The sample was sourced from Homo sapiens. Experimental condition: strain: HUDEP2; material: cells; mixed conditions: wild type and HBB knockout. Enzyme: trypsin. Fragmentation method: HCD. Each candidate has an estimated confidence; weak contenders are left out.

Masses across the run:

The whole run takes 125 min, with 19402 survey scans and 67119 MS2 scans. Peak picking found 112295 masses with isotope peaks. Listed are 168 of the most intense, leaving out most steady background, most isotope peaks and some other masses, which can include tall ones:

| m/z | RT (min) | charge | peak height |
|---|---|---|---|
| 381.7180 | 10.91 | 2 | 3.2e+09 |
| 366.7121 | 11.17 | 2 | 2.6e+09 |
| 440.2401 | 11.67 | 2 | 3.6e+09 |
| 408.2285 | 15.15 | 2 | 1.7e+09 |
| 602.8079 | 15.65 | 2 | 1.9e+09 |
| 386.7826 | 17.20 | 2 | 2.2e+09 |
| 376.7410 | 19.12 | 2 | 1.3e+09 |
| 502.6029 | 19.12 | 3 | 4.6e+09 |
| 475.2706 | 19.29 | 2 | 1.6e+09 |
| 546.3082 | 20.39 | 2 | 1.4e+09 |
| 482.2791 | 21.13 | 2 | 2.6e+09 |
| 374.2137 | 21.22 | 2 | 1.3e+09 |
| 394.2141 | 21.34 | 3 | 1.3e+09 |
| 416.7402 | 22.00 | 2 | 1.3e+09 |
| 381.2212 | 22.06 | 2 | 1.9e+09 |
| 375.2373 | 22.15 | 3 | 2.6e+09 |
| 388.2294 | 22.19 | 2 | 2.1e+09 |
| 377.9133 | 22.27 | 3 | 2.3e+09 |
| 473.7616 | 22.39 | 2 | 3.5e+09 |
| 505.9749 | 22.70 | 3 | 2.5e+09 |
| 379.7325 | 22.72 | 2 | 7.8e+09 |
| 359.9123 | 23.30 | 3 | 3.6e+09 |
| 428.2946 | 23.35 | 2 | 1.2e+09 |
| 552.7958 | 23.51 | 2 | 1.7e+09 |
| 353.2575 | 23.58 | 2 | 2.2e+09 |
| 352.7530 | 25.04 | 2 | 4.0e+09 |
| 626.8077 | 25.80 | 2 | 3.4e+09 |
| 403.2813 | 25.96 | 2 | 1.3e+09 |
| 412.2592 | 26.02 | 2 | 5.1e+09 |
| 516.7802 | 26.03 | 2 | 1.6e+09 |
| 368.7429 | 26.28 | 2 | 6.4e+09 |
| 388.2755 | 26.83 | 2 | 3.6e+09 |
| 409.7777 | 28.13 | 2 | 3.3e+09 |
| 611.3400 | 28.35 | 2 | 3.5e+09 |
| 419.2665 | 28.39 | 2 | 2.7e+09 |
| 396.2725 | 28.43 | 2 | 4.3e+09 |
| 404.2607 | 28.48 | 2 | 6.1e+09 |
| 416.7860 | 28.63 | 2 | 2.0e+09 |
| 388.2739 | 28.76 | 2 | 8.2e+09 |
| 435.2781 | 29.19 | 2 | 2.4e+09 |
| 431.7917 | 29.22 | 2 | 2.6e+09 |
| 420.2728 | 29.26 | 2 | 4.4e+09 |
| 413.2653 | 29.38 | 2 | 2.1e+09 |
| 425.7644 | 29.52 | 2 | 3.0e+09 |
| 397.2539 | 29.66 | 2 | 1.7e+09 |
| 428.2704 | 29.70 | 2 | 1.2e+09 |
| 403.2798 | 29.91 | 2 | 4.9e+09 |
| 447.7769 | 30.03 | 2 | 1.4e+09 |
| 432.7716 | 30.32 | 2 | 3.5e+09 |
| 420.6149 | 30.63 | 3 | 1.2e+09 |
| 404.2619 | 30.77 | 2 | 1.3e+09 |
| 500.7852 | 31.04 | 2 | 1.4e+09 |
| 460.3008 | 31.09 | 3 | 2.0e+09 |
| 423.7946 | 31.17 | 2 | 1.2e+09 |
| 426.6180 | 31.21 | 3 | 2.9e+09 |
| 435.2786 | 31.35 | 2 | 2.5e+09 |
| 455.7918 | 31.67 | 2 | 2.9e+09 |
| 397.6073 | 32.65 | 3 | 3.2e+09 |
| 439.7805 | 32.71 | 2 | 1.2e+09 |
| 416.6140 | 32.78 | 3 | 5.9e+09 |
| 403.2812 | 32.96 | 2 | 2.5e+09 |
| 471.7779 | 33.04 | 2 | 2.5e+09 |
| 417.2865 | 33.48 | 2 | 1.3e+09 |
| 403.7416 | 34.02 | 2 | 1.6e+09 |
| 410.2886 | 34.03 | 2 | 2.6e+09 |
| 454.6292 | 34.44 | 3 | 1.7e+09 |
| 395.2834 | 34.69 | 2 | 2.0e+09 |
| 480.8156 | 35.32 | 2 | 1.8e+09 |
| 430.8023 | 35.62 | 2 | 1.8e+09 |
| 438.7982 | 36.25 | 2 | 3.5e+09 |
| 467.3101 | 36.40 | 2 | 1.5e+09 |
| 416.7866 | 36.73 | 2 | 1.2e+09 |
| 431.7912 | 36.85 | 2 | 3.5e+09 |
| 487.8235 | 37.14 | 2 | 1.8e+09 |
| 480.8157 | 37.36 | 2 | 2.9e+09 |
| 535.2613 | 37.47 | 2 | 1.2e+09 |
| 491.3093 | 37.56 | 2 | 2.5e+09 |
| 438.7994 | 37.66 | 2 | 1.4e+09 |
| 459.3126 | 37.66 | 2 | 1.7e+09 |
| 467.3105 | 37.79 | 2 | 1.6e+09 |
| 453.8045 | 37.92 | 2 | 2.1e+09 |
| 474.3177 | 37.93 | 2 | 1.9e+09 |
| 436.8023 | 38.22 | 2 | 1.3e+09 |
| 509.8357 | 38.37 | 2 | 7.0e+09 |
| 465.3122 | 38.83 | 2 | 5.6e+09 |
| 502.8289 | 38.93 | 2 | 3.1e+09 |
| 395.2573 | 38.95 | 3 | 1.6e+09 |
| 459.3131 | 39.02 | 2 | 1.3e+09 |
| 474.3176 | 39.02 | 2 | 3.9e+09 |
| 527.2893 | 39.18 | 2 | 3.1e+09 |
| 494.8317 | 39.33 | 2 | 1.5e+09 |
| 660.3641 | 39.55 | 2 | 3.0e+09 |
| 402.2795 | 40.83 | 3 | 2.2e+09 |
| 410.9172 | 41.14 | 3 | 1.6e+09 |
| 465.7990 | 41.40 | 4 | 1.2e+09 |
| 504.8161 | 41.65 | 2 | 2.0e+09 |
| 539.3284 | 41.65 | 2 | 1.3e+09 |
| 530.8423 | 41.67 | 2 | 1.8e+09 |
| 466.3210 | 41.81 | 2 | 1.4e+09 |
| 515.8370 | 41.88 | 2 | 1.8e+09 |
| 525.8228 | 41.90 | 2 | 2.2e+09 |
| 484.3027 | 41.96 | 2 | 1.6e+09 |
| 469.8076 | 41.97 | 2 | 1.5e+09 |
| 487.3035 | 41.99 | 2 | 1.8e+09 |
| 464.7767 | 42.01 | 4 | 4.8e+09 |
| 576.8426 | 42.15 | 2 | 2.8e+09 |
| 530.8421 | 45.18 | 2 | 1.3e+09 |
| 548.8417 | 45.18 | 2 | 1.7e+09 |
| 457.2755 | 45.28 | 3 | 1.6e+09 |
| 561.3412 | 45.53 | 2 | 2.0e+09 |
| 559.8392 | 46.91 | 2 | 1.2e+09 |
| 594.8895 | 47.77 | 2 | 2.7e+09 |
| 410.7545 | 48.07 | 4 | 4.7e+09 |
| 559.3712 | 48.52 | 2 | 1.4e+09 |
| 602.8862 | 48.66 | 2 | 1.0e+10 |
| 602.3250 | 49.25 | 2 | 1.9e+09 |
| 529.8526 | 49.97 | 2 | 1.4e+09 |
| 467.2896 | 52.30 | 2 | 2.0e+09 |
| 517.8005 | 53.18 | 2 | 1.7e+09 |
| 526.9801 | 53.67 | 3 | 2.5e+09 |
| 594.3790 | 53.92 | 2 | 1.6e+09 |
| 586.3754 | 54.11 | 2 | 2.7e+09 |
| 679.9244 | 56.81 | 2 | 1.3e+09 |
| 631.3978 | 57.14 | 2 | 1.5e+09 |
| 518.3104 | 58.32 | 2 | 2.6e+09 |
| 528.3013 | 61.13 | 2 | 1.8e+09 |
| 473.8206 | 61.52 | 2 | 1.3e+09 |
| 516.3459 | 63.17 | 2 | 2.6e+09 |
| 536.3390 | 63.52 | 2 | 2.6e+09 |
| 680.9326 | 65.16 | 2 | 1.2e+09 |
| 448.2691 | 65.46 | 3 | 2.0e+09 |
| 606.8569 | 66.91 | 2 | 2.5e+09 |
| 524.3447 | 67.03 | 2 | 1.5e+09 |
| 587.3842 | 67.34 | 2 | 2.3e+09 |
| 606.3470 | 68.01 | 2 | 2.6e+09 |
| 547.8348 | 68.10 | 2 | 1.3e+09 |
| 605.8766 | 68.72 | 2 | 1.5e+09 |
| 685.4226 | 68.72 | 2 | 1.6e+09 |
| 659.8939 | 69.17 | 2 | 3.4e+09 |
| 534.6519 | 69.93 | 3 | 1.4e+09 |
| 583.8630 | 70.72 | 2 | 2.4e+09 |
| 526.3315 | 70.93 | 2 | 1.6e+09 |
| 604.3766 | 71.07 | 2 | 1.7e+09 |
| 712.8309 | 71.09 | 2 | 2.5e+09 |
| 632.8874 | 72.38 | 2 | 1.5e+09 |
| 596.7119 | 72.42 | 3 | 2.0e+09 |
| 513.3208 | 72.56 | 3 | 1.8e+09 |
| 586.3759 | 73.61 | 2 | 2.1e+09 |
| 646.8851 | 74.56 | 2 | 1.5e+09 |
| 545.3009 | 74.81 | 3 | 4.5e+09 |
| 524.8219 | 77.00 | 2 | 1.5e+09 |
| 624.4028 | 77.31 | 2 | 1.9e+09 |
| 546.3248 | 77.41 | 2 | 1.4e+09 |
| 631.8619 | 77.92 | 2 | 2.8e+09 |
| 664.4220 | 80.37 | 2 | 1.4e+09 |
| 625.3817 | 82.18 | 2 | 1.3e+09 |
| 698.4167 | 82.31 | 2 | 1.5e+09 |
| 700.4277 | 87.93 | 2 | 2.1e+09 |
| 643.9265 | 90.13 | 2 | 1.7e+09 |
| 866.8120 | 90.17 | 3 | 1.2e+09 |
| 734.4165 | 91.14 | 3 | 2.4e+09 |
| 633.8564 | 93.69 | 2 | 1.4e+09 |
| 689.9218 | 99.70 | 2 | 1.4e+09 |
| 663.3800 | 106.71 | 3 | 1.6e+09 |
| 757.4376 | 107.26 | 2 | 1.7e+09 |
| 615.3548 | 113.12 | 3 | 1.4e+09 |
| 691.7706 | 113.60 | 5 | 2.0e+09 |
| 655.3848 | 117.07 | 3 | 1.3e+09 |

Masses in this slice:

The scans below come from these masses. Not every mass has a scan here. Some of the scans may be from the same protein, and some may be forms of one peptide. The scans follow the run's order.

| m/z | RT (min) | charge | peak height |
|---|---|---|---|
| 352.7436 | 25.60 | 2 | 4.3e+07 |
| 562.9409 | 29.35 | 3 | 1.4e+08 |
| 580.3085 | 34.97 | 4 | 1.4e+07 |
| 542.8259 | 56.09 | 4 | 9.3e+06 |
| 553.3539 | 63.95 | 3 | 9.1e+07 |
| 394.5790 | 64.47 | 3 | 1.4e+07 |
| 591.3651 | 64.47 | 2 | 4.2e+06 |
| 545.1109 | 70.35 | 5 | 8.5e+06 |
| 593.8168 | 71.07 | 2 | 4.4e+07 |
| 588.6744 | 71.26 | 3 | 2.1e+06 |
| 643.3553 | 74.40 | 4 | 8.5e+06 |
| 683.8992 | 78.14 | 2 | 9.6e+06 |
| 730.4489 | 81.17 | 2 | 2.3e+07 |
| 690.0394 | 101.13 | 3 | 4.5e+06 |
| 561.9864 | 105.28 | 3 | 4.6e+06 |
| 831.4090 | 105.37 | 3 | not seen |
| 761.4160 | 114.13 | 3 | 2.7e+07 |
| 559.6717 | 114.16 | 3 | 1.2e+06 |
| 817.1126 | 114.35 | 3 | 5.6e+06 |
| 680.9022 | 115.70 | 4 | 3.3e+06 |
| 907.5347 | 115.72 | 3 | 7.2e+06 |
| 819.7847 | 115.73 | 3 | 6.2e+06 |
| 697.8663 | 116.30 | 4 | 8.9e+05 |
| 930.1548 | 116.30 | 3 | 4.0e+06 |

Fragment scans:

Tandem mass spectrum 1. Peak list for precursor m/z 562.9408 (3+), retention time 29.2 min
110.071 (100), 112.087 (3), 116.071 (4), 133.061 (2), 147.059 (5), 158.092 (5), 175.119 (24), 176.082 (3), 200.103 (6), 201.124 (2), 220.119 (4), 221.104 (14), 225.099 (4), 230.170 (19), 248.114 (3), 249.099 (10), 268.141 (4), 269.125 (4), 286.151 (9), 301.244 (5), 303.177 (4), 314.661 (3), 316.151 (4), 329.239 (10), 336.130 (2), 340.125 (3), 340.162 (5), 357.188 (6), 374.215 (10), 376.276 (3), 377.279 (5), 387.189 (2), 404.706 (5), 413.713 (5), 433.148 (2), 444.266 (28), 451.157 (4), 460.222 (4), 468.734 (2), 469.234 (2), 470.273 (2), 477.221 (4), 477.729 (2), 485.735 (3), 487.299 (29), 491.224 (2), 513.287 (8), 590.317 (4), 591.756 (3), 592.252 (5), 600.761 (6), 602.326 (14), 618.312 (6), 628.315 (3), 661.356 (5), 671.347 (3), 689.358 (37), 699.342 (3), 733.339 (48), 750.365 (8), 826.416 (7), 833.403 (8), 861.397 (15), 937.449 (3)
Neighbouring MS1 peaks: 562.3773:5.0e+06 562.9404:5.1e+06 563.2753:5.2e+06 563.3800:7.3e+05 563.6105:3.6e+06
Matched peaks: {"110.071": "H immonium", "112.087": "R-NH3 immonium", "158.092": "y1-NH3", "175.119": "y1", "200.103": "int(AQ)", "225.099": "int(HS)", "230.170": "whole tag", "286.151": "y2-NH3", "301.244": "a1", "303.177": "y2", "316.151": "int(SDI)", "329.239": "b1", "340.125": "int(HSD)", "357.188": "y3-NH3", "374.215": "y3", "387.189": "int(SDIA)", "404.706": "y7-H2O++", "413.713": "y7++", "444.266": "b2", "468.734": "y8-H2O++", "469.234": "y8-H2O++ isotope", "470.273": "y4-NH3", "487.299": "y4", "491.224": "b6-NH3++", "590.317": "a3", "591.756": "b8-H2O++", "592.252": "b8-NH3++", "600.761": "b8++", "602.326": "y5", "618.312": "b3", "671.347": "y6-H2O", "689.358": "y6", "733.339": "b4", "826.416": "y7", "833.403": "a5", "861.397": "b5", "937.449": "y8-NH3"}
Proposed peptides:
  [+229.1629]-VDC[+71.0371]DQHSDIAQR [probable]
From: Endoplasmic reticulum resident protein 44 (ERP44, Q9BS26)

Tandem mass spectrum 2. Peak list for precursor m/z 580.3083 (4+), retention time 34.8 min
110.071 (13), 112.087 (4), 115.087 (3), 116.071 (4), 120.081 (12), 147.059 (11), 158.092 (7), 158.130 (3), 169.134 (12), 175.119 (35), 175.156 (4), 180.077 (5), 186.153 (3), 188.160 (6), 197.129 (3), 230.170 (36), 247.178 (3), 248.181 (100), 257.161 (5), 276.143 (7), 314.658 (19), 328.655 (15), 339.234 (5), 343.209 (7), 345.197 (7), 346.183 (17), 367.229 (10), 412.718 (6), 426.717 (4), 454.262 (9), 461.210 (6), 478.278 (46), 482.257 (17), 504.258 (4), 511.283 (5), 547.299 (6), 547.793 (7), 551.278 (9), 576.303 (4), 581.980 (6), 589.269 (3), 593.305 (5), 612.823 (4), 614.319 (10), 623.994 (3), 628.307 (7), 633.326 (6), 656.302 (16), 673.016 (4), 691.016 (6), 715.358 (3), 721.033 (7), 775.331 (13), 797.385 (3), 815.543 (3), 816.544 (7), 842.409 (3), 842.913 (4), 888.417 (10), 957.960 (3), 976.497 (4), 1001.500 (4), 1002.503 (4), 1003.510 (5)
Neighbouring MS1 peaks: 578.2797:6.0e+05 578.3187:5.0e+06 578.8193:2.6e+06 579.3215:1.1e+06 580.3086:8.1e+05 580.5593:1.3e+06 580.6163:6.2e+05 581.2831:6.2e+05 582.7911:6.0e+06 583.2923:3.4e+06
Matched peaks: none
Proposed peptides: none found

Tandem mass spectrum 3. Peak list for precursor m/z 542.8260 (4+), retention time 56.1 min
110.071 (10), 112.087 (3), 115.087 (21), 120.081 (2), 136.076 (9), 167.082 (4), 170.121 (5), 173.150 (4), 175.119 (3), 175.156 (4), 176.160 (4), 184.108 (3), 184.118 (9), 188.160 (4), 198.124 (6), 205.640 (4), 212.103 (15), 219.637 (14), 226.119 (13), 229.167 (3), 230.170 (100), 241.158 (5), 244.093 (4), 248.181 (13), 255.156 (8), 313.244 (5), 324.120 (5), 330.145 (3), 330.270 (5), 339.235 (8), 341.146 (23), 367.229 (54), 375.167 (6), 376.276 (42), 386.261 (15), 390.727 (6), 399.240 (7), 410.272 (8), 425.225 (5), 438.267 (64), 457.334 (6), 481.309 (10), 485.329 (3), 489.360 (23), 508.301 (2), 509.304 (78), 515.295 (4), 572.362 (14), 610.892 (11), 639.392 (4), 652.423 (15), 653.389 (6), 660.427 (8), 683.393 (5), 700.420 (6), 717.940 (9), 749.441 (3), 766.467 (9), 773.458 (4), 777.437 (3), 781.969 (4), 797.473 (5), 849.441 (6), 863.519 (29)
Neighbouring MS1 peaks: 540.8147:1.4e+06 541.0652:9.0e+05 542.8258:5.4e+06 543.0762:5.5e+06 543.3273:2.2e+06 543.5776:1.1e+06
Matched peaks: {"110.071": "H immonium", "136.076": "Y immonium", "184.108": "int(PN-CO)", "184.118": "b1++", "198.124": "int(PQ-CO)", "212.103": "int(PN)", "219.637": "b2++", "226.119": "int(PQ)", "230.170": "whole tag", "244.093": "int(QD)", "255.156": "b3++", "339.235": "a1", "341.146": "int(PQD)", "367.229": "b1", "375.167": "int(PNY)", "376.276": "y1", "410.272": "a2", "425.225": "b6++", "438.267": "b2", "457.334": "int(VK(+229.16))", "481.309": "a3", "489.360": "y2", "509.304": "b3", "572.362": "int(DVK(+229.16))", "610.892": "y6++", "652.423": "y3", "653.389": "b8++", "660.427": "y7++", "700.420": "int(QDVK(+229.16))", "717.940": "y8++", "749.441": "y4-NH3", "766.467": "y4", "773.458": "y9-NH3++", "781.969": "y9++", "797.473": "int(PQDVK(+229.16))", "849.441": "b6", "863.519": "y5"}
Proposed peptides:
  (+229.16)-HAAPQDVK(+229.16)PNYLK(+229.16) [secure]
From: MMS19 nucleotide excision repair protein homolog (MMS19, Q96T76)

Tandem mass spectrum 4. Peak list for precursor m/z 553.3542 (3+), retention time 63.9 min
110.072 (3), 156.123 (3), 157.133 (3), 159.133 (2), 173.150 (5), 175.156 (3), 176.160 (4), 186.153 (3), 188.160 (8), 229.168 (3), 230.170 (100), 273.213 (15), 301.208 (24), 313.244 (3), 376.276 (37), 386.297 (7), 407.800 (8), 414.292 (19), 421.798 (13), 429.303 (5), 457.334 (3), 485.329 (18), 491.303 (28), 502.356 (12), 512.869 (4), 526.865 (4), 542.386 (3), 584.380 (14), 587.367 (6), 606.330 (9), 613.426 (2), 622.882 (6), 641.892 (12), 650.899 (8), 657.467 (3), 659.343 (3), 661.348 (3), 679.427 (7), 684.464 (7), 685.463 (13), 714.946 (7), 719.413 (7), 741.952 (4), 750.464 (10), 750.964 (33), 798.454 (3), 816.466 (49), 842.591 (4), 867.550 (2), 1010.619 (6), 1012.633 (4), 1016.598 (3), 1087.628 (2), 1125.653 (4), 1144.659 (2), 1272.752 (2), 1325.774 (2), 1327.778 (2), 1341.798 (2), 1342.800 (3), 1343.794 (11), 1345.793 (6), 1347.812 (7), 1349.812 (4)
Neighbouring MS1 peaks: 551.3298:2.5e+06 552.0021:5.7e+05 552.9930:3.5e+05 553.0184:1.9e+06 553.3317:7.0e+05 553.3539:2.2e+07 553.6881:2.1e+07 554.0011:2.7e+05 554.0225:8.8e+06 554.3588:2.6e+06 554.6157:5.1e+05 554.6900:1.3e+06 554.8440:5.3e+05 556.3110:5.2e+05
Matched peaks: {"230.170": "whole tag", "273.213": "a1", "301.208": "b1", "376.276": "y1", "386.297": "a2", "414.292": "b2", "421.798": "b4++", "429.303": "int(AK(+229.16))", "457.334": "a3", "485.329": "b3", "491.303": "y2", "526.865": "b6++", "542.386": "int(LAK(+229.16))", "584.380": "b7++", "587.367": "y6++", "606.330": "y3", "622.882": "y7++", "641.892": "b8++", "679.427": "y8++", "719.413": "y4", "798.454": "y5-H2O", "816.466": "y5", "842.591": "b4"}
Proposed peptides:
  (+229.16)-ALAK(+229.16)PLDDK(+229.16) [secure]
From: MMS19 nucleotide excision repair protein homolog (MMS19, Q96T76)

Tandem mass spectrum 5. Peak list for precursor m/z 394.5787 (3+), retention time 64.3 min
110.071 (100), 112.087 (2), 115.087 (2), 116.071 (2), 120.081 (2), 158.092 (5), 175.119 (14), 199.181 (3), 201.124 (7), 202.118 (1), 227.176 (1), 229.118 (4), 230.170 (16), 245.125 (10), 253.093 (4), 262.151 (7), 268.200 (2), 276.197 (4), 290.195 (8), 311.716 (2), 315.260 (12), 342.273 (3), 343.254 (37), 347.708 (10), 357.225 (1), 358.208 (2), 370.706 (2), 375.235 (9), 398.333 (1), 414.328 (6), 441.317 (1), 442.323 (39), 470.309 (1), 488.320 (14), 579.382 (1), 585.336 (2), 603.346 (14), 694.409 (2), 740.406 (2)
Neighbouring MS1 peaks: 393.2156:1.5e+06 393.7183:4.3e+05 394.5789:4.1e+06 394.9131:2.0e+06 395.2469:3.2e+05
Matched peaks: {"110.071": "H immonium", "112.087": "R-NH3 immonium", "158.092": "y1-NH3", "175.119": "y1", "199.181": "int(LI-CO)", "201.124": "int(IS)", "227.176": "int(LI)", "229.118": "int(DL)", "230.170": "whole tag", "245.125": "y2-NH3", "253.093": "int(HD)", "262.151": "y2", "290.195": "b3++", "315.260": "a1", "343.254": "b1", "347.708": "b4++", "357.225": "y3-H2O", "358.208": "y3-NH3", "370.706": "y6++", "375.235": "y3", "414.328": "a2", "442.323": "b2", "470.309": "y4-H2O", "488.320": "y4", "579.382": "b3", "585.336": "y5-H2O", "603.346": "y5", "694.409": "b4", "740.406": "y6"}
Proposed peptides:
  (+229.16)-IVHDLISR [secure]
From: MMS19 nucleotide excision repair protein homolog (MMS19, Q96T76)

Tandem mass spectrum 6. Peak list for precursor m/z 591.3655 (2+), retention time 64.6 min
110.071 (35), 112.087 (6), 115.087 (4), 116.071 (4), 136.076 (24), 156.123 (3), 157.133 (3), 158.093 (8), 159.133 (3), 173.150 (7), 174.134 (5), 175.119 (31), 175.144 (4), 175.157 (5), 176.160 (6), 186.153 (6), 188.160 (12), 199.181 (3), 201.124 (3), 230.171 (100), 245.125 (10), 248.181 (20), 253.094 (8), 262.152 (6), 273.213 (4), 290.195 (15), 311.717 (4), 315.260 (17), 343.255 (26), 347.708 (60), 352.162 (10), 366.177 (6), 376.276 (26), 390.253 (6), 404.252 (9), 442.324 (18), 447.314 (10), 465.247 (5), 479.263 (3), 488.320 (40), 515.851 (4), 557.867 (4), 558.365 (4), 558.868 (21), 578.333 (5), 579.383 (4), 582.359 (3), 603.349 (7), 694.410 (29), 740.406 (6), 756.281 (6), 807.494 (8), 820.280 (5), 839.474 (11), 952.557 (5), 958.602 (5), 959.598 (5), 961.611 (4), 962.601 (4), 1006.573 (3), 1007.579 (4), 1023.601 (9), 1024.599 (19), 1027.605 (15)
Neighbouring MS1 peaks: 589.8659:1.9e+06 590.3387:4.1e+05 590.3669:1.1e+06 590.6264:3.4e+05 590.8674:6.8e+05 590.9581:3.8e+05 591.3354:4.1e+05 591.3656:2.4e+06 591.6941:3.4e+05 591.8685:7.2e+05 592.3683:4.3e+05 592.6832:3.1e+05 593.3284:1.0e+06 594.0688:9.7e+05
The same neutral mass as scan 5, in a different charge state and at about the same time. Shared peaks include scan 5's b3, b4, b4++, y1, y2, y4, y5 and y6.
Matched peaks: {"110.071": "H immonium", "112.087": "R-NH3 immonium", "158.093": "y1-NH3", "175.119": "y1", "201.124": "int(IS)", "230.171": "whole tag", "245.125": "y2-NH3", "253.094": "int(HD)", "262.152": "y2", "315.260": "a1", "343.255": "b1", "347.708": "b4++", "352.162": "int(VHD)", "366.177": "int(HDL)", "404.252": "b5++", "442.324": "b2", "465.247": "int(VHDL)", "479.263": "int(HDLI)", "488.320": "y4", "579.383": "b3", "582.359": "prec-H2O++", "603.349": "y5", "694.410": "b4", "740.406": "y6", "807.494": "b5", "839.474": "y7"}
Proposed peptides:
  (+229.16)-IVHDLISR [secure]
From: MMS19 nucleotide excision repair protein homolog (MMS19, Q96T76)

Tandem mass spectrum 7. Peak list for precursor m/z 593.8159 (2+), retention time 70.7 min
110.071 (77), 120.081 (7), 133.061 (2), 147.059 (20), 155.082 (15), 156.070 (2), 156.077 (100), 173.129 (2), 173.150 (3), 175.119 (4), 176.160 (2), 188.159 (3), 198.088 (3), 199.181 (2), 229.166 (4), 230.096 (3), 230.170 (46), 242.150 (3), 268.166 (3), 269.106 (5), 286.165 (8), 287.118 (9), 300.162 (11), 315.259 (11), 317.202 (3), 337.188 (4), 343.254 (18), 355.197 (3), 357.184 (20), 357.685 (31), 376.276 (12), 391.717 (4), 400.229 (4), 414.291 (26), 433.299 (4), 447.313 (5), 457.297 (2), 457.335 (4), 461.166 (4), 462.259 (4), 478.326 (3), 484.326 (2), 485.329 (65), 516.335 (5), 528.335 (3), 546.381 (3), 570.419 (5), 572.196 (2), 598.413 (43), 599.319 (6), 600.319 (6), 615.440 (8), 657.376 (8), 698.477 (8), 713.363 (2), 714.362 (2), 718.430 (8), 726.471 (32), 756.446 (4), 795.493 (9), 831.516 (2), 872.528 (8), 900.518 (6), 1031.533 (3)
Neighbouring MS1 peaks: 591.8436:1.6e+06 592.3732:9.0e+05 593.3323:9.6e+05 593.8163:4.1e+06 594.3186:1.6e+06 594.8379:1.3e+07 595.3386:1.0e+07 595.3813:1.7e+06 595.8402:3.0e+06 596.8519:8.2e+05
Matched peaks: {"110.071": "H immonium", "156.077": "y1", "230.170": "whole tag", "242.150": "int(LQ)", "269.106": "y2-H2O", "287.118": "y2", "315.259": "a1", "343.254": "b1", "414.291": "b2", "457.335": "a3", "461.166": "y3", "485.329": "b3", "570.419": "a4", "572.196": "y4-NH3", "598.413": "b4", "698.477": "a5", "726.471": "b5", "872.528": "a6", "900.518": "b6"}
Proposed peptides:
  [+229.1629]-IAALQC[+71.0371]MH [probable]
From: MMS19 nucleotide excision repair protein homolog (MMS19, Q96T76)

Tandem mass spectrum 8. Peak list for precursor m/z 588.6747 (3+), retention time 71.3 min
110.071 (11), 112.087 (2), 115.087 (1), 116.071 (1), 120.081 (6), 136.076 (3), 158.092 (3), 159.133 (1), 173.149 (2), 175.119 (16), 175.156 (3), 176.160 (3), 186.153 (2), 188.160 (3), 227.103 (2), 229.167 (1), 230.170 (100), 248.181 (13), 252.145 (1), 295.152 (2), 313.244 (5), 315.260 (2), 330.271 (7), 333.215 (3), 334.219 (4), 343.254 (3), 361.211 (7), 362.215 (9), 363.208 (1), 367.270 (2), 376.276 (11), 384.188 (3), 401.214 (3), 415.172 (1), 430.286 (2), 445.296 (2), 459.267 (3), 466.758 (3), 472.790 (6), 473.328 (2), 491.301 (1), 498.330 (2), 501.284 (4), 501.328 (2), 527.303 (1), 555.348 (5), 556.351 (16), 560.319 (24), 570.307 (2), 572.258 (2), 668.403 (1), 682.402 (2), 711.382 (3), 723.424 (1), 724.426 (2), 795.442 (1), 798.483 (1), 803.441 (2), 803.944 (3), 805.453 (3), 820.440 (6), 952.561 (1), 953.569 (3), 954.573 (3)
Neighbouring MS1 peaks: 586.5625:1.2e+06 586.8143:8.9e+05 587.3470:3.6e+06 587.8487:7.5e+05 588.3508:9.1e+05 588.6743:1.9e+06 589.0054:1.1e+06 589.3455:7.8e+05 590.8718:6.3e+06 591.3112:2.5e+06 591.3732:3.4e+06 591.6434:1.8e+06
Matched peaks: {"112.087": "R-NH3 immonium", "120.081": "F immonium", "158.092": "y1-NH3", "175.119": "y1", "230.170": "whole tag", "315.260": "a1", "343.254": "b1", "384.188": "y3-NH3", "401.214": "y3", "430.286": "b2", "472.790": "y6++", "473.328": "a3", "501.328": "b3", "682.402": "b9++", "711.382": "y11++", "820.440": "b6"}
Proposed peptides:
  (+229.16)-LSAFGDVSK(+229.16)PER [secure]
From: Endoplasmic reticulum resident protein 44 (ERP44, Q9BS26)

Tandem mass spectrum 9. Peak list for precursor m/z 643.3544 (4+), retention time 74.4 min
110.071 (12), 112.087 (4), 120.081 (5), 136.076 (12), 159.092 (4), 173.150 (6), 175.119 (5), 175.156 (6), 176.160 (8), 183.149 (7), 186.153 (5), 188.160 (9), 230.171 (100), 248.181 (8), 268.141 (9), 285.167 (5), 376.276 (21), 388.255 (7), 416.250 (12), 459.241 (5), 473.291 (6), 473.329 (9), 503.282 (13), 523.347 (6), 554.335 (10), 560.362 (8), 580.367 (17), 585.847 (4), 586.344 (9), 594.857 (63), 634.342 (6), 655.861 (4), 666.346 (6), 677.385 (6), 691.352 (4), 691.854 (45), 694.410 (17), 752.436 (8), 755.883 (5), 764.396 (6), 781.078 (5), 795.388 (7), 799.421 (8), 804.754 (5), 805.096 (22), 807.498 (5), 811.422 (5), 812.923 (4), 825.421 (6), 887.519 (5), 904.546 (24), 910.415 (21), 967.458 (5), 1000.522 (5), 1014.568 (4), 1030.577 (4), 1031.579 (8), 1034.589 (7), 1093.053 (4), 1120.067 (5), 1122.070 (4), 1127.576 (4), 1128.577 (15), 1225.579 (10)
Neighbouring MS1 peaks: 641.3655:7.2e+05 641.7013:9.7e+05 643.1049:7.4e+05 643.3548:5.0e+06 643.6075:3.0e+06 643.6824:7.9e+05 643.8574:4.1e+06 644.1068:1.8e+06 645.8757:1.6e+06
Matched peaks: {"112.087": "R-NH3 immonium", "120.081": "F immonium", "136.076": "Y immonium", "159.092": "W immonium", "230.171": "whole tag", "285.167": "int(QR)", "376.276": "y1", "388.255": "a1", "416.250": "b1", "473.291": "int(DK(+229.16))", "503.282": "b2", "523.347": "y2", "554.335": "y10+++", "580.367": "y3", "586.344": "y8-NH3++", "594.857": "y8++", "634.342": "b6++", "666.346": "b3", "677.385": "y4-NH3", "691.854": "b7++", "694.410": "y4", "755.883": "b8++", "795.388": "b4", "807.498": "y5", "825.421": "b9-NH3++", "887.519": "y6-NH3", "904.546": "y6", "910.415": "b5"}
Proposed peptides:
  (+229.16)-WSYEDK(+229.16)DQRPLNGFK(+229.16) [secure]
From: MMS19 nucleotide excision repair protein homolog (MMS19, Q96T76)

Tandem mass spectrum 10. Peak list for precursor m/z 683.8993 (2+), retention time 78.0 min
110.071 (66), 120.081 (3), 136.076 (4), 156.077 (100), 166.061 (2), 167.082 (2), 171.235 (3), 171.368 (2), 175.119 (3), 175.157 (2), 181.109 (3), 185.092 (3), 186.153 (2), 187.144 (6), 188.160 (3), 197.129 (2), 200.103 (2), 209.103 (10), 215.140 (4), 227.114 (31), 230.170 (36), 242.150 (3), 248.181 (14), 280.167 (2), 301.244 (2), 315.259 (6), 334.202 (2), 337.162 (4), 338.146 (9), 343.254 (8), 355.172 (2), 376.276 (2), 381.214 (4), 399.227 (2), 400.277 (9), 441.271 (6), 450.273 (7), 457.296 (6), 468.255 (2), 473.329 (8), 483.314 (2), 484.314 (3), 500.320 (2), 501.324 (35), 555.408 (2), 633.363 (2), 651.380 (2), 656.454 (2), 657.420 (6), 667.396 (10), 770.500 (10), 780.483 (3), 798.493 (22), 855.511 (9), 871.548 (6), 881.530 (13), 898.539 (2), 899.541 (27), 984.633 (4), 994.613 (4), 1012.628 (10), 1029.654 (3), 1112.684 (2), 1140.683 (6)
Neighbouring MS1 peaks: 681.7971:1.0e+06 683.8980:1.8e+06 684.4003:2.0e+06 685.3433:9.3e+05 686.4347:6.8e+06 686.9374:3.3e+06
Matched peaks: {"110.071": "H immonium", "156.077": "y1", "167.082": "int(PS-H2O)", "185.092": "int(PS)", "187.144": "int(LT-CO)", "197.129": "int(LT-H2O)", "200.103": "int(QA)", "209.103": "y2-H2O", "215.140": "int(LT)", "227.114": "y2", "230.170": "whole tag", "242.150": "int(LQ)", "315.259": "a1", "337.162": "y3-H2O", "338.146": "y3-NH3", "343.254": "b1", "355.172": "y3", "399.227": "int(TPSL)", "400.277": "b2", "468.255": "y4", "473.329": "a3", "483.314": "b3-H2O", "501.324": "b3", "667.396": "b5-H2O", "770.500": "a6", "780.483": "b6-H2O", "798.493": "b6", "871.548": "a7", "881.530": "b7-H2O", "899.541": "b7", "984.633": "a8", "994.613": "b8-H2O", "1012.628": "b8", "1112.684": "a9", "1140.683": "b9"}
Proposed peptides:
  (+229.16)-LGTPSLTLQAH [secure]
From: tRNA (34-2'-O)-methyltransferase regulator WDR6 (WDR6, Q9NNW5)

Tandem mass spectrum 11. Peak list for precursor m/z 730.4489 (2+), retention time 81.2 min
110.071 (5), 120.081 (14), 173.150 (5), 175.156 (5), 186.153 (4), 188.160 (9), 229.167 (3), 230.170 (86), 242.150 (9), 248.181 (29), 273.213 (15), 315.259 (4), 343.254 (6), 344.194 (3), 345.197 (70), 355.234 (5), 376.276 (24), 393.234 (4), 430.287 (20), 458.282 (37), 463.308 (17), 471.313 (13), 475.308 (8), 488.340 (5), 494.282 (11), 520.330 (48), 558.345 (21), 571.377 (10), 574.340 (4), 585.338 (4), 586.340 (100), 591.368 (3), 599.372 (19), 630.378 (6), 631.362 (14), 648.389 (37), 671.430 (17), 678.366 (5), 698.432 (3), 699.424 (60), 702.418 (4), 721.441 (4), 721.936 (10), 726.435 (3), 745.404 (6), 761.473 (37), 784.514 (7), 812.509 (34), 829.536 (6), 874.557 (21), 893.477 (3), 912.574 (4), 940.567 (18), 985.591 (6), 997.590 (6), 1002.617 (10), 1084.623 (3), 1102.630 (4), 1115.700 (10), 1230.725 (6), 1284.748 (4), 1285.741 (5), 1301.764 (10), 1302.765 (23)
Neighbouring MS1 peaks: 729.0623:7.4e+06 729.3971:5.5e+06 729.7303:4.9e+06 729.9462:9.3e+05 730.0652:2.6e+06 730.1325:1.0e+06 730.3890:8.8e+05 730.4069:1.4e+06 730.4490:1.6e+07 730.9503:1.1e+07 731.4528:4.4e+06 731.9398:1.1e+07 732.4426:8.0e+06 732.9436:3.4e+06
Matched peaks: {"230.170": "whole tag", "242.150": "int(LQ)", "345.197": "b1", "355.234": "int(LQL)", "376.276": "y1", "430.287": "a2", "458.282": "b2", "463.308": "y2", "520.330": "y3", "586.340": "b3", "630.378": "y4-H2O", "631.362": "y4-NH3", "648.389": "y4", "671.430": "a4", "699.424": "b4", "721.441": "prec-H2O++", "721.936": "prec-NH3++", "761.473": "y5", "784.514": "a5", "812.509": "b5", "874.557": "y6", "912.574": "a6", "940.567": "b6", "985.591": "y7-NH3", "997.590": "b7", "1002.617": "y7", "1084.623": "b8", "1115.700": "y8"}
Proposed peptides:
  (+229.16)-DLQLLQGSK(+229.16) [secure]
From: Fanconi anemia group I protein (FANCI, Q9NVI1)

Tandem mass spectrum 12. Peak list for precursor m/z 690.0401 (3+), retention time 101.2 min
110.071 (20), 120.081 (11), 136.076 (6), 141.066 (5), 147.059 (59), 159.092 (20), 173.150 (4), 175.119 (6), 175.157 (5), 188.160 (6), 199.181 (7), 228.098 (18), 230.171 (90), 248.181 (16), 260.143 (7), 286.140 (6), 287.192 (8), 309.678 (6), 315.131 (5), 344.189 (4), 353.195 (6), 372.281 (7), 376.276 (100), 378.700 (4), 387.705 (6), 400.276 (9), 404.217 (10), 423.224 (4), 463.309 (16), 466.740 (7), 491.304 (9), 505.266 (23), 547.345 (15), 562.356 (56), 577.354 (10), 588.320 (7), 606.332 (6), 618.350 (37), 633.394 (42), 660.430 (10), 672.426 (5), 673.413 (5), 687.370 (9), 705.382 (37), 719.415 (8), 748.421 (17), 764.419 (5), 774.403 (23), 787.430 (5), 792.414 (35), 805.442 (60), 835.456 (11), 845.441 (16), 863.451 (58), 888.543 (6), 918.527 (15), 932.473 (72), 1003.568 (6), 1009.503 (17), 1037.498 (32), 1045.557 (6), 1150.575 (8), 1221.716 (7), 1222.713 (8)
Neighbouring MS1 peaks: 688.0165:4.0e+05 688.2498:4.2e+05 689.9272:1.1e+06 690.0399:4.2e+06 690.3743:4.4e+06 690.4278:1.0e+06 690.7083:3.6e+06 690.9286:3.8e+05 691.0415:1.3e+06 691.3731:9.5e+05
Matched peaks: {"159.092": "W immonium", "230.171": "whole tag", "286.140": "int(IGD)", "376.276": "y1", "404.217": "b1", "505.266": "b2", "562.356": "y2", "618.350": "b3", "633.394": "y3", "687.370": "b4-H2O", "705.382": "b4", "748.421": "y4", "764.419": "a5", "774.403": "b5-H2O", "787.430": "y5-H2O", "792.414": "b5", "805.442": "y5", "835.456": "a6", "845.441": "b6-H2O", "863.451": "b6", "918.527": "y6", "1009.503": "a7", "1037.498": "b7", "1150.575": "b8"}
Proposed peptides:
  [+229.1629]-C[+71.0371]TLSSAC[+71.0371]LIGDAWK[+229.1629] [probable]
From: tRNA (34-2'-O)-methyltransferase regulator WDR6 (WDR6, Q9NNW5)
Likely also present: (+229.16)-GLFIIDDK(+229.16) [z=2] - b2 400.276, y2 491.304, b3 547.345, y3 606.332, b4 660.430, y4 719.415, b6 888.543, b7 1003.568

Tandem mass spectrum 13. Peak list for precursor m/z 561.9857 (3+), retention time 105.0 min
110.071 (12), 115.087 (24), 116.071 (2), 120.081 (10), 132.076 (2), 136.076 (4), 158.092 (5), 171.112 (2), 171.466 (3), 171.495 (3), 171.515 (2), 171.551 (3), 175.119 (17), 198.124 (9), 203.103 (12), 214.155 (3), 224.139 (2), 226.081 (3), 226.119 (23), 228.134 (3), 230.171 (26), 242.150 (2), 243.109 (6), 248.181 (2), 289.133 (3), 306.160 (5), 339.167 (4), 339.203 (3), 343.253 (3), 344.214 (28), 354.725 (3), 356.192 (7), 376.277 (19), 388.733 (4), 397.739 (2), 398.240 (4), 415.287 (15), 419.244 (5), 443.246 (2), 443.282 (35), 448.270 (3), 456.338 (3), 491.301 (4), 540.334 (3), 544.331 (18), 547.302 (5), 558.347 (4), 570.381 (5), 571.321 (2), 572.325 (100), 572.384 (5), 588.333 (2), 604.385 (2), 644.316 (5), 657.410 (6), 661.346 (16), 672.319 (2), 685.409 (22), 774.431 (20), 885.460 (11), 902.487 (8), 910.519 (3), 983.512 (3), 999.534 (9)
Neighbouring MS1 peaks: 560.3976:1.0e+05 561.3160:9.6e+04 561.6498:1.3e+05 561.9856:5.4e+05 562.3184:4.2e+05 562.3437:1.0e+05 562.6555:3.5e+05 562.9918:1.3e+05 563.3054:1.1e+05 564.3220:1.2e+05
Matched peaks: {"158.092": "y1-NH3", "175.119": "y1", "198.124": "int(PQ-CO)", "214.155": "int(QL-CO)", "226.119": "int(PQ)", "228.134": "int(LN)", "230.171": "whole tag", "242.150": "int(QL)", "243.109": "int(NQ)", "289.133": "y2-NH3", "306.160": "y2", "339.203": "int(IPQ)", "344.214": "b1", "356.192": "int(QLN)", "415.287": "a2", "419.244": "y3", "443.282": "b2", "544.331": "a3", "547.302": "y4", "572.325": "b3", "644.316": "y5-NH3", "657.410": "a4", "661.346": "y5", "685.409": "b4", "774.431": "y6", "885.460": "y7-NH3", "902.487": "y7", "910.519": "b6", "999.534": "y8"}
Proposed peptides:
  (+229.16)-NVEIPQLNQLMR [secure]
From: MMS19 nucleotide excision repair protein homolog (MMS19, Q96T76)

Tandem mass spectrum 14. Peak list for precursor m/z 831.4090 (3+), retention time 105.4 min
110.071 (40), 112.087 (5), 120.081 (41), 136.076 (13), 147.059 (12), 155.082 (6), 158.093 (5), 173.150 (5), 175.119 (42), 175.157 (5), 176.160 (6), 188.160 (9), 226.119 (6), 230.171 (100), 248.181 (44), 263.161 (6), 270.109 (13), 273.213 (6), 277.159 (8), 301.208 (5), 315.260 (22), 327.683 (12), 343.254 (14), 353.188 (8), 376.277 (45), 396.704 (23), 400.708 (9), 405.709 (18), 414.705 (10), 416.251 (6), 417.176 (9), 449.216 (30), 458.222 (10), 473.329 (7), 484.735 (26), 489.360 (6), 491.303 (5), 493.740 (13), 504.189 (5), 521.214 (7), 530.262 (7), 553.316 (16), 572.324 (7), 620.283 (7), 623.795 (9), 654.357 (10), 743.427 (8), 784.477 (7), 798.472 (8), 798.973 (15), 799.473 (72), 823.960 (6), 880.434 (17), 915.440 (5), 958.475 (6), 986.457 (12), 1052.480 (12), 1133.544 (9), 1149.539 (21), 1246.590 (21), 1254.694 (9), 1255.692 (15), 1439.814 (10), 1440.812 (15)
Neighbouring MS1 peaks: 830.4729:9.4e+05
Matched peaks: {"110.071": "H immonium", "112.087": "R-NH3 immonium", "120.081": "F immonium", "155.082": "int(PG)", "158.093": "y1-NH3", "175.119": "y1", "230.171": "whole tag", "270.109": "int(PGD)", "277.159": "b2++", "327.683": "b3++", "414.705": "b4++", "416.251": "b1", "417.176": "int(PGDF)", "449.216": "b5-H2O++", "458.222": "b5++", "484.735": "b6-H2O++", "493.740": "b6++", "504.189": "y4-NH3", "521.214": "y4", "530.262": "int(PGDFL)", "620.283": "y5", "623.795": "y11++", "654.357": "b3", "880.434": "y7", "915.440": "b5", "1052.480": "y9", "1133.544": "b7", "1149.539": "y10", "1246.590": "y11"}
Proposed peptides:
  [+229.1629]-WHTC[+71.0371]SAFLPPGDFLVC[+71.0371]GDR [probable]
From: tRNA (34-2'-O)-methyltransferase regulator WDR6 (WDR6, Q9NNW5)

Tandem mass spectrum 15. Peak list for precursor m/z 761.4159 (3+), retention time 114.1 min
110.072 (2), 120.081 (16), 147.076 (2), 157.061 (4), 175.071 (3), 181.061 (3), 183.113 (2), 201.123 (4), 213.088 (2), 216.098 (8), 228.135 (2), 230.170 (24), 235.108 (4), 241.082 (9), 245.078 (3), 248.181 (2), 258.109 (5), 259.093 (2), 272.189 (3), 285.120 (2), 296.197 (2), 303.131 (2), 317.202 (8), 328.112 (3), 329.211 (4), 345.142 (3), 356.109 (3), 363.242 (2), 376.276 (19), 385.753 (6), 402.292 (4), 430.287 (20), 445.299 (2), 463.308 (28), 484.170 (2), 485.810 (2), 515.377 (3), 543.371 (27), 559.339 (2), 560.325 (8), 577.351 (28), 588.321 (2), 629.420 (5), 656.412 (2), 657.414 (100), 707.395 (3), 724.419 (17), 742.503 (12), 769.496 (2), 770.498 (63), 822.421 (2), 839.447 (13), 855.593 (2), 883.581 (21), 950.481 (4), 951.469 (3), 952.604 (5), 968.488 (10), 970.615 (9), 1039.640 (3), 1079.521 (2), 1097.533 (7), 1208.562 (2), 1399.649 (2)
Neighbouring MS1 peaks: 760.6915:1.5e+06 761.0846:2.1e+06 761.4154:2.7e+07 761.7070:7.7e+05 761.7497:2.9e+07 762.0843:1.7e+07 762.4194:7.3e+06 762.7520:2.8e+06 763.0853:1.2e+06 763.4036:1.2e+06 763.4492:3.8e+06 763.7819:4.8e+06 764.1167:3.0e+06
Matched peaks: {"120.081": "F immonium", "147.076": "int(SS-CO)", "157.061": "int(SS-H2O)", "175.071": "int(SS)", "183.113": "int(LS-H2O)", "201.123": "int(LS)", "216.098": "int(SQ)", "228.135": "int(LN)", "230.170": "whole tag", "241.082": "int(EE-H2O)", "245.078": "int(ED)", "258.109": "int(QE)", "259.093": "int(EE)", "285.120": "int(SSQ-H2O)", "303.131": "int(SSQ)", "317.202": "b1", "345.142": "int(SQE)", "376.276": "y1", "402.292": "a2", "430.287": "b2", "445.299": "y2-H2O", "463.308": "y2", "515.377": "a3", "543.371": "b3", "559.339": "y3-H2O", "560.325": "y3-NH3", "577.351": "y3", "629.420": "a4", "657.414": "b4", "707.395": "y4-NH3", "724.419": "y4", "742.503": "a5", "770.498": "b5", "822.421": "y5-NH3", "839.447": "y5", "855.593": "a6", "883.581": "b6", "950.481": "y6-H2O", "951.469": "y6-NH3", "952.604": "b7-H2O", "968.488": "y6", "970.615": "b7", "1039.640": "b8-H2O", "1079.521": "y7-H2O", "1097.533": "y7", "1208.562": "y8-NH3", "1399.649": "y10"}
Proposed peptides:
  (+229.16)-SLLNLLSSQEEDFNSK(+229.16) [secure]
From: Fanconi anemia group I protein (FANCI, Q9NVI1)

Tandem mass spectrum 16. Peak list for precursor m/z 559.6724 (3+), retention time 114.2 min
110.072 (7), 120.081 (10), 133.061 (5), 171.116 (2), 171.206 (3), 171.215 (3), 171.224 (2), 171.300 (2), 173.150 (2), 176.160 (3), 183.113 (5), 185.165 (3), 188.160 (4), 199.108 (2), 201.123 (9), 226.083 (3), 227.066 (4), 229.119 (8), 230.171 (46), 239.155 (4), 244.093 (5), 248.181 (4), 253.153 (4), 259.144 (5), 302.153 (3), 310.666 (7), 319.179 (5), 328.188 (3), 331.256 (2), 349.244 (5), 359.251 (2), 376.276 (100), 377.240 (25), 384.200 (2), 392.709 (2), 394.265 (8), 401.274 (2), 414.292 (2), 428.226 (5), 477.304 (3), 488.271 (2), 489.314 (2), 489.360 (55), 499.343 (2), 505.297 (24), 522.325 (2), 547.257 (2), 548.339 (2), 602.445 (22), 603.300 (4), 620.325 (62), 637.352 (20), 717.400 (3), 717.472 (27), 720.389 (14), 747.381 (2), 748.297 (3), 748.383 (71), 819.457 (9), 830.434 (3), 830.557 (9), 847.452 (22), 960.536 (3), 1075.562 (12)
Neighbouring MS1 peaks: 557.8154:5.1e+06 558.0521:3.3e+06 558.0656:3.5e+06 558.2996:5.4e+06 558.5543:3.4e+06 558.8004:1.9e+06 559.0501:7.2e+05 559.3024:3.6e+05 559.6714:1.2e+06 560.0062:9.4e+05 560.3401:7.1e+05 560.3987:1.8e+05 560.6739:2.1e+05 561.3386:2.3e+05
Matched peaks: {"120.081": "F immonium", "201.123": "int(LD-CO)", "229.119": "int(LD)", "230.171": "whole tag", "244.093": "int(QD)", "328.188": "int(VLD)", "349.244": "a1", "359.251": "y1-NH3", "376.276": "y1", "377.240": "b1", "477.304": "a2", "488.271": "b2-NH3", "489.360": "y2", "505.297": "b2", "602.445": "y3", "603.300": "b3-NH3", "620.325": "b3", "717.472": "y4", "720.389": "a4", "748.383": "b4", "819.457": "a5", "830.557": "y5", "847.452": "b5", "960.536": "b6", "1075.562": "b7"}
Proposed peptides:
  (+229.16)-FQDQVLDLLK(+229.16) [secure]
From: Fanconi anemia group I protein (FANCI, Q9NVI1)

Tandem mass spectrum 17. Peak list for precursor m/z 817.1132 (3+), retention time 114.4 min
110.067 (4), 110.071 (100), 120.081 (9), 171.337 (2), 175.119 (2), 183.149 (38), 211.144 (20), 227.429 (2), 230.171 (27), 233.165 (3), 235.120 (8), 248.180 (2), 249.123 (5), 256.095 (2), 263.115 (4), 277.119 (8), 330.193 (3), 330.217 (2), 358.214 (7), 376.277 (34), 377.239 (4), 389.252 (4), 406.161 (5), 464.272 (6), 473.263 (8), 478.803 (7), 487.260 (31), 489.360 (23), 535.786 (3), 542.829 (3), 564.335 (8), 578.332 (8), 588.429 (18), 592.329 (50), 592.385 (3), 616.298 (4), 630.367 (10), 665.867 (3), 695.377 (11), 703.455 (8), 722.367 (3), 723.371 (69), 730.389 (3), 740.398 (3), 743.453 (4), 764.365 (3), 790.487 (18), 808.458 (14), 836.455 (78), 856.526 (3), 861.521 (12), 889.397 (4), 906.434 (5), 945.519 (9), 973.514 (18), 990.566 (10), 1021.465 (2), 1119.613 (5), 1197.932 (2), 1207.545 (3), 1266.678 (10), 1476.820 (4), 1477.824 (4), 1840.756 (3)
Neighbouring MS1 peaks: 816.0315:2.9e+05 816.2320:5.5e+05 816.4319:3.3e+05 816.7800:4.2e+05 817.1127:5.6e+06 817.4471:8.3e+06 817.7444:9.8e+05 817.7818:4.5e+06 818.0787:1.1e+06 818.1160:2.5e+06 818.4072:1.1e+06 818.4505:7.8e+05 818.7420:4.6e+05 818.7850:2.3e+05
Matched peaks: {"110.071": "H immonium", "120.081": "F immonium", "183.149": "int(PI-CO)", "211.144": "int(PI)", "230.171": "whole tag", "235.120": "int(HP)", "249.123": "int(FE-CO)", "277.119": "int(FE)", "358.214": "int(PIF)", "376.277": "y1", "377.239": "b1", "406.161": "int(FEE)", "464.272": "b2", "487.260": "b6++", "489.360": "y2", "535.786": "b7++", "564.335": "a3", "588.429": "y3", "592.329": "b3", "616.298": "int(PIFEE)", "665.867": "b9++", "695.377": "a4", "703.455": "y4", "723.371": "b4", "730.389": "b10++", "790.487": "y5", "808.458": "a5", "836.455": "b5", "861.521": "y6", "945.519": "a6", "973.514": "b6", "990.566": "y7", "1119.613": "y8", "1266.678": "y9", "1476.820": "y11", "1477.824": "y11 isotope"}
Proposed peptides:
  (+229.16)-FSQMLHPIFEEASDVIK(+229.16) [secure]
From: Endoplasmic reticulum resident protein 44 (ERP44, Q9BS26)

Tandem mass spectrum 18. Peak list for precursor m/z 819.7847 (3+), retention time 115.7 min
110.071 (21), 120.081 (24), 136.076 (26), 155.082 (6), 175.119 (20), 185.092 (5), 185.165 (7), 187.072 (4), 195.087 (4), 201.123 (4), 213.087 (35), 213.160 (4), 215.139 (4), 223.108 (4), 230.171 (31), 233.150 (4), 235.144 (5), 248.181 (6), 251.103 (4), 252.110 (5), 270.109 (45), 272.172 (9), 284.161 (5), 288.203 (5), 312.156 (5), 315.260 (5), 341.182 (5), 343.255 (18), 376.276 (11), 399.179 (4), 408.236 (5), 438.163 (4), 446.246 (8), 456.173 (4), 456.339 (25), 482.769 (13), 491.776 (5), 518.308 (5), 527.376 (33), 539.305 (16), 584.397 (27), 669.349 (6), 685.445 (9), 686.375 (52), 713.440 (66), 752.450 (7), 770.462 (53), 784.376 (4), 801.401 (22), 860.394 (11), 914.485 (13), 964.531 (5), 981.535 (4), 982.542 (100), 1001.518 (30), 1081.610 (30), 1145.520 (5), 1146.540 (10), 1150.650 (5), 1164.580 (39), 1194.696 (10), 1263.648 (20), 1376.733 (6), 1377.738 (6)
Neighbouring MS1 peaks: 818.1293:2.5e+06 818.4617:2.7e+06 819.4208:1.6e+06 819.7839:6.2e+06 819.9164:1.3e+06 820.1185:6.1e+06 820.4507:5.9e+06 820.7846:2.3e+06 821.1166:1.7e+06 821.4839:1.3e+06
Matched peaks: {"110.071": "H immonium", "120.081": "F immonium", "136.076": "Y immonium", "155.082": "int(GP)", "175.119": "y1", "185.092": "int(PD-CO)", "185.165": "int(VL-CO)", "187.072": "int(GE)", "195.087": "int(GH)", "201.123": "int(SL)", "213.087": "int(PD)", "213.160": "int(VL)", "223.108": "int(YS-CO)", "230.171": "whole tag", "251.103": "int(YS)", "252.110": "int(GGH)", "270.109": "int(GPD)", "288.203": "y2", "312.156": "int(PDV)", "315.260": "a1", "343.255": "b1", "399.179": "int(FGGH)", "408.236": "y3-NH3", "456.339": "b2", "527.376": "b3", "539.305": "y5", "584.397": "b4", "669.349": "y6-NH3", "685.445": "a5", "686.375": "y6", "713.440": "b5", "752.450": "b6-H2O", "770.462": "b6", "784.376": "y7-NH3", "801.401": "y7", "914.485": "y8", "964.531": "b8-H2O", "982.542": "b8", "1001.518": "y9", "1081.610": "b9", "1164.580": "y10", "1194.696": "b10", "1263.648": "y11", "1376.733": "y12", "1377.738": "y12 isotope"}
Proposed peptides:
  (+229.16)-LLAGEGPDVLVYSLDFGGHLR [secure]
From: tRNA (34-2'-O)-methyltransferase regulator WDR6 (WDR6, Q9NNW5)

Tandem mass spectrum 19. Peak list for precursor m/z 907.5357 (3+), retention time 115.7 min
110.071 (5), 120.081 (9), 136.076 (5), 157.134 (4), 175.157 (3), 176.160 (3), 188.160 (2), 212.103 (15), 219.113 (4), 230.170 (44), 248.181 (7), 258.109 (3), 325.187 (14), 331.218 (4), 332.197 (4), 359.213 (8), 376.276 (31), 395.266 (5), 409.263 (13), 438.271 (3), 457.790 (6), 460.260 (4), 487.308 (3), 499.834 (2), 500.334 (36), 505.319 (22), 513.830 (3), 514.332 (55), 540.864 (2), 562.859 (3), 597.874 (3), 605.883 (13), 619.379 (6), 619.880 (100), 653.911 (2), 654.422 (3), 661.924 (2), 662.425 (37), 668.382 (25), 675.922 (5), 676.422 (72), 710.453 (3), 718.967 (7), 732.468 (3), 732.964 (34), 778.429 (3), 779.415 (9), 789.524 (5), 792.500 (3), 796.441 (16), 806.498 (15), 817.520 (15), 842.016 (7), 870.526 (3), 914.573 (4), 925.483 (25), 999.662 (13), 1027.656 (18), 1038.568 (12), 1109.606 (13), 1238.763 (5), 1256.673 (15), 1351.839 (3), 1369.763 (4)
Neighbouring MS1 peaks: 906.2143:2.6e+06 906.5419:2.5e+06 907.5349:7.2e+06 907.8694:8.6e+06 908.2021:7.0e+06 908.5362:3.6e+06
Matched peaks: {"120.081": "F immonium", "136.076": "Y immonium", "212.103": "int(PN)", "219.113": "int(FA)", "230.170": "whole tag", "258.109": "int(EQ)", "325.187": "int(IPN)", "331.218": "a1", "332.197": "int(IFA)", "359.213": "b1", "376.276": "y1", "409.263": "b3++", "438.271": "int(IPNL)", "457.790": "b4++", "460.260": "b2", "487.308": "y2-H2O", "505.319": "y2", "514.332": "b5++", "562.859": "b6++", "619.880": "b7++", "668.382": "y3", "676.422": "b8++", "732.964": "b9++", "778.429": "y4-H2O", "779.415": "y4-NH3", "789.524": "a3", "796.441": "y4", "806.498": "b10++", "817.520": "b3", "842.016": "b11++", "914.573": "b4", "925.483": "y5", "999.662": "a5", "1027.656": "b5", "1038.568": "y6", "1109.606": "y7", "1238.763": "b7", "1256.673": "y8", "1351.839": "b8", "1369.763": "y9"}
Proposed peptides:
  (+229.16)-ETK(+229.16)PIPNLIFAIEQYEK(+229.16) [secure]
From: Fanconi anemia group I protein (FANCI, Q9NVI1)

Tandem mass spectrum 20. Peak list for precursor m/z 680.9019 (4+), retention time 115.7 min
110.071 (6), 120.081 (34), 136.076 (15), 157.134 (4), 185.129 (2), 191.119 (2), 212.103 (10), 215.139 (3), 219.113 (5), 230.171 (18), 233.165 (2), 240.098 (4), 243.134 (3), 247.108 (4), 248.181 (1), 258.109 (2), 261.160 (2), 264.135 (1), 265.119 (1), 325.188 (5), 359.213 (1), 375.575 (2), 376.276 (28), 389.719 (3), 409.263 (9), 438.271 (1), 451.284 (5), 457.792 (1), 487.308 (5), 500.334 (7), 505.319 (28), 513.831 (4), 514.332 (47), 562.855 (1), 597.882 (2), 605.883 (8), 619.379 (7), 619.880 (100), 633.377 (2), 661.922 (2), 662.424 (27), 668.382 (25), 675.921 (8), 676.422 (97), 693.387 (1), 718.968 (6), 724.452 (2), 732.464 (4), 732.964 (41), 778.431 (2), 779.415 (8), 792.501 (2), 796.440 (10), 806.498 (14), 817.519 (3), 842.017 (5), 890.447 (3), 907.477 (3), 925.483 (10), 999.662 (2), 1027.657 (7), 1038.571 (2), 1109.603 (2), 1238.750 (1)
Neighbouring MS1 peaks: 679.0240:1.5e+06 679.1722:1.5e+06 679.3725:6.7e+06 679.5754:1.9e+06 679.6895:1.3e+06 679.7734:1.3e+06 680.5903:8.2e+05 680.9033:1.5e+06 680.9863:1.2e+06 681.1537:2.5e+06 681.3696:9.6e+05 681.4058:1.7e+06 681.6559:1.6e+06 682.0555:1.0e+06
The same neutral mass as scan 19, at another charge and at about the same time. The peaks in common include scan 19's b11++, y1, y2, y3, y4, y5, y6 and y7.
Matched peaks: {"120.081": "F immonium", "136.076": "Y immonium", "157.134": "int(AI-CO)", "185.129": "int(AI)", "191.119": "int(FA-CO)", "212.103": "int(PN)", "215.139": "int(IE-CO)", "219.113": "int(FA)", "230.171": "whole tag", "233.165": "int(IF-CO)", "240.098": "int(EQ-H2O)", "243.134": "int(IE)", "258.109": "int(EQ)", "261.160": "int(IF)", "325.188": "int(IPN)", "359.213": "b1", "376.276": "y1", "389.719": "y4-H2O++", "409.263": "b3++", "438.271": "int(IPNL)", "457.792": "b4++", "487.308": "y2-H2O", "505.319": "y2", "514.332": "b5++", "562.855": "b6++", "619.880": "b7++", "668.382": "y3", "676.422": "b8++", "724.452": "b9-NH3++", "732.964": "b9++", "778.431": "y4-H2O", "779.415": "y4-NH3", "796.440": "y4", "806.498": "b10++", "817.519": "b3", "842.017": "b11++", "907.477": "y5-H2O", "925.483": "y5", "999.662": "a5", "1027.657": "b5", "1038.571": "y6", "1109.603": "y7", "1238.750": "b7"}
Proposed peptides:
  (+229.16)-ETK(+229.16)PIPNLIFAIEQYEK(+229.16) [secure]
From: Fanconi anemia group I protein (FANCI, Q9NVI1)

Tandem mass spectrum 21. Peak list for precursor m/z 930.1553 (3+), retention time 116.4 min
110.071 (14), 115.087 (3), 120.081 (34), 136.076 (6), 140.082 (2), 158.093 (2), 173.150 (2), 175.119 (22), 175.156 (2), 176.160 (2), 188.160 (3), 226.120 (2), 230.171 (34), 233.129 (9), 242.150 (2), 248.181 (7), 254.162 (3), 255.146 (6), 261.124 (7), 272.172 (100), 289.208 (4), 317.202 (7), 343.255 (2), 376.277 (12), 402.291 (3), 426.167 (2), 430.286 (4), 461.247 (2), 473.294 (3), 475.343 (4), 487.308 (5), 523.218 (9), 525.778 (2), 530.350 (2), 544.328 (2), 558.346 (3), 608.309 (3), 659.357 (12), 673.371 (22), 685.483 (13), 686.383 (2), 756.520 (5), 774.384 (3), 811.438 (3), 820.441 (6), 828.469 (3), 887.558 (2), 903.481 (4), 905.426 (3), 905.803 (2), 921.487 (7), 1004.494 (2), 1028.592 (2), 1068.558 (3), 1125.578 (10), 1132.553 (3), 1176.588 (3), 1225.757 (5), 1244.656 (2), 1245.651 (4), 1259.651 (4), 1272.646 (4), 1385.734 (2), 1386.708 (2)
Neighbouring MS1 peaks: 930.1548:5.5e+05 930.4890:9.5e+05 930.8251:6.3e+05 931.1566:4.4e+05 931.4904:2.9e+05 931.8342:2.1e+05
Matched peaks: {"120.081": "F immonium", "158.093": "y1-NH3", "175.119": "y1", "230.171": "whole tag", "242.150": "int(IQ)", "254.162": "y2-H2O", "255.146": "y2-NH3", "272.172": "y2", "289.208": "a1", "317.202": "b1", "402.291": "a2", "430.286": "b2", "473.294": "int(K(+229.16)D)", "487.308": "b3", "530.350": "a4", "544.328": "int(GEK(+229.16))", "558.346": "b4", "659.357": "int(DGEK(+229.16))", "673.371": "b5", "820.441": "b6", "903.481": "b7-H2O", "921.487": "b7", "1068.558": "b8", "1125.578": "b9", "1176.588": "y8", "1244.656": "a10", "1272.646": "b10", "1385.734": "b11"}
Proposed peptides:
  (+229.16)-SLGADFTFGFIQVMDGEK(+229.16)DPR [secure]
From: MMS19 nucleotide excision repair protein homolog (MMS19, Q96T76)

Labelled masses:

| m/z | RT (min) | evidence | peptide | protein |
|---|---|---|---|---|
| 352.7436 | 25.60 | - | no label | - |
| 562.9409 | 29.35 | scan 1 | [+229.1629]-VDC[+71.0371]DQHSDIAQR | ERP44 |
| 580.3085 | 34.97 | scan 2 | no label | - |
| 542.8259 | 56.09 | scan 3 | (+229.16)-HAAPQDVK(+229.16)PNYLK(+229.16) | MMS19 |
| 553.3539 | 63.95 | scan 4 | (+229.16)-ALAK(+229.16)PLDDK(+229.16) | MMS19 |
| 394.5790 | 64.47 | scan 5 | (+229.16)-IVHDLISR | MMS19 |
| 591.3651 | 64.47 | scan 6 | (+229.16)-IVHDLISR | MMS19 |
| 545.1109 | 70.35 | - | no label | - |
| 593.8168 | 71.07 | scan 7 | [+229.1629]-IAALQC[+71.0371]MH | MMS19 |
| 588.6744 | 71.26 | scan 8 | (+229.16)-LSAFGDVSK(+229.16)PER | ERP44 |
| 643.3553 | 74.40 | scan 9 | (+229.16)-WSYEDK(+229.16)DQRPLNGFK(+229.16) | MMS19 |
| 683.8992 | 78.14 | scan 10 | (+229.16)-LGTPSLTLQAH | WDR6 |
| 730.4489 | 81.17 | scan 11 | (+229.16)-DLQLLQGSK(+229.16) | FANCI |
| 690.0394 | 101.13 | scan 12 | [+229.1629]-C[+71.0371]TLSSAC[+71.0371]LIGDAWK[+229.1629] | WDR6 |
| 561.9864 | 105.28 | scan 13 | (+229.16)-NVEIPQLNQLMR | MMS19 |
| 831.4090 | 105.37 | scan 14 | [+229.1629]-WHTC[+71.0371]SAFLPPGDFLVC[+71.0371]GDR | WDR6 |
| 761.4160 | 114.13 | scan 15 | (+229.16)-SLLNLLSSQEEDFNSK(+229.16) | FANCI |
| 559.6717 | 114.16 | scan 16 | (+229.16)-FQDQVLDLLK(+229.16) | FANCI |
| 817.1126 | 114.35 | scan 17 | (+229.16)-FSQMLHPIFEEASDVIK(+229.16) | ERP44 |
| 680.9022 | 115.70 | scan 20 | (+229.16)-ETK(+229.16)PIPNLIFAIEQYEK(+229.16) | FANCI |
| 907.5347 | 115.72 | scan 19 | (+229.16)-ETK(+229.16)PIPNLIFAIEQYEK(+229.16) | FANCI |
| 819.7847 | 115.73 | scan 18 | (+229.16)-LLAGEGPDVLVYSLDFGGHLR | WDR6 |
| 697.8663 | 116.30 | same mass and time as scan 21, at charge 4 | (+229.16)-SLGADFTFGFIQVMDGEK(+229.16)DPR | MMS19 |
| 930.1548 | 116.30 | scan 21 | (+229.16)-SLGADFTFGFIQVMDGEK(+229.16)DPR | MMS19 |

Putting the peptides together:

- Scans 1, 8 and 17: 3 peptides of Endoplasmic reticulum resident protein 44 (ERP44, Q9BS26). These scans cover residues 60-76, 90-101 and 192-203 of its 406 residues.
- Scans 3, 4, 5, 6, 7, 9, 13 and 21: 7 peptides of MMS19 nucleotide excision repair protein homolog (MMS19, Q96T76). These scans cover residues 168-188, 196-203, 427-441, 728-739, 881-893, 972-979 and 999-1007 of its 1030 residues.
- Scans 10, 12, 14 and 18: 4 peptides of tRNA (34-2'-O)-methyltransferase regulator WDR6 (WDR6, Q9NNW5). These scans cover residues 31-51, 158-171, 493-511 and 969-979 of its 1121 residues.
- Scans 11, 15, 16, 19 and 20: 4 peptides of Fanconi anemia group I protein (FANCI, Q9NVI1). These scans cover residues 322-331, 340-348, 965-980 and 1246-1262 of its 1328 residues.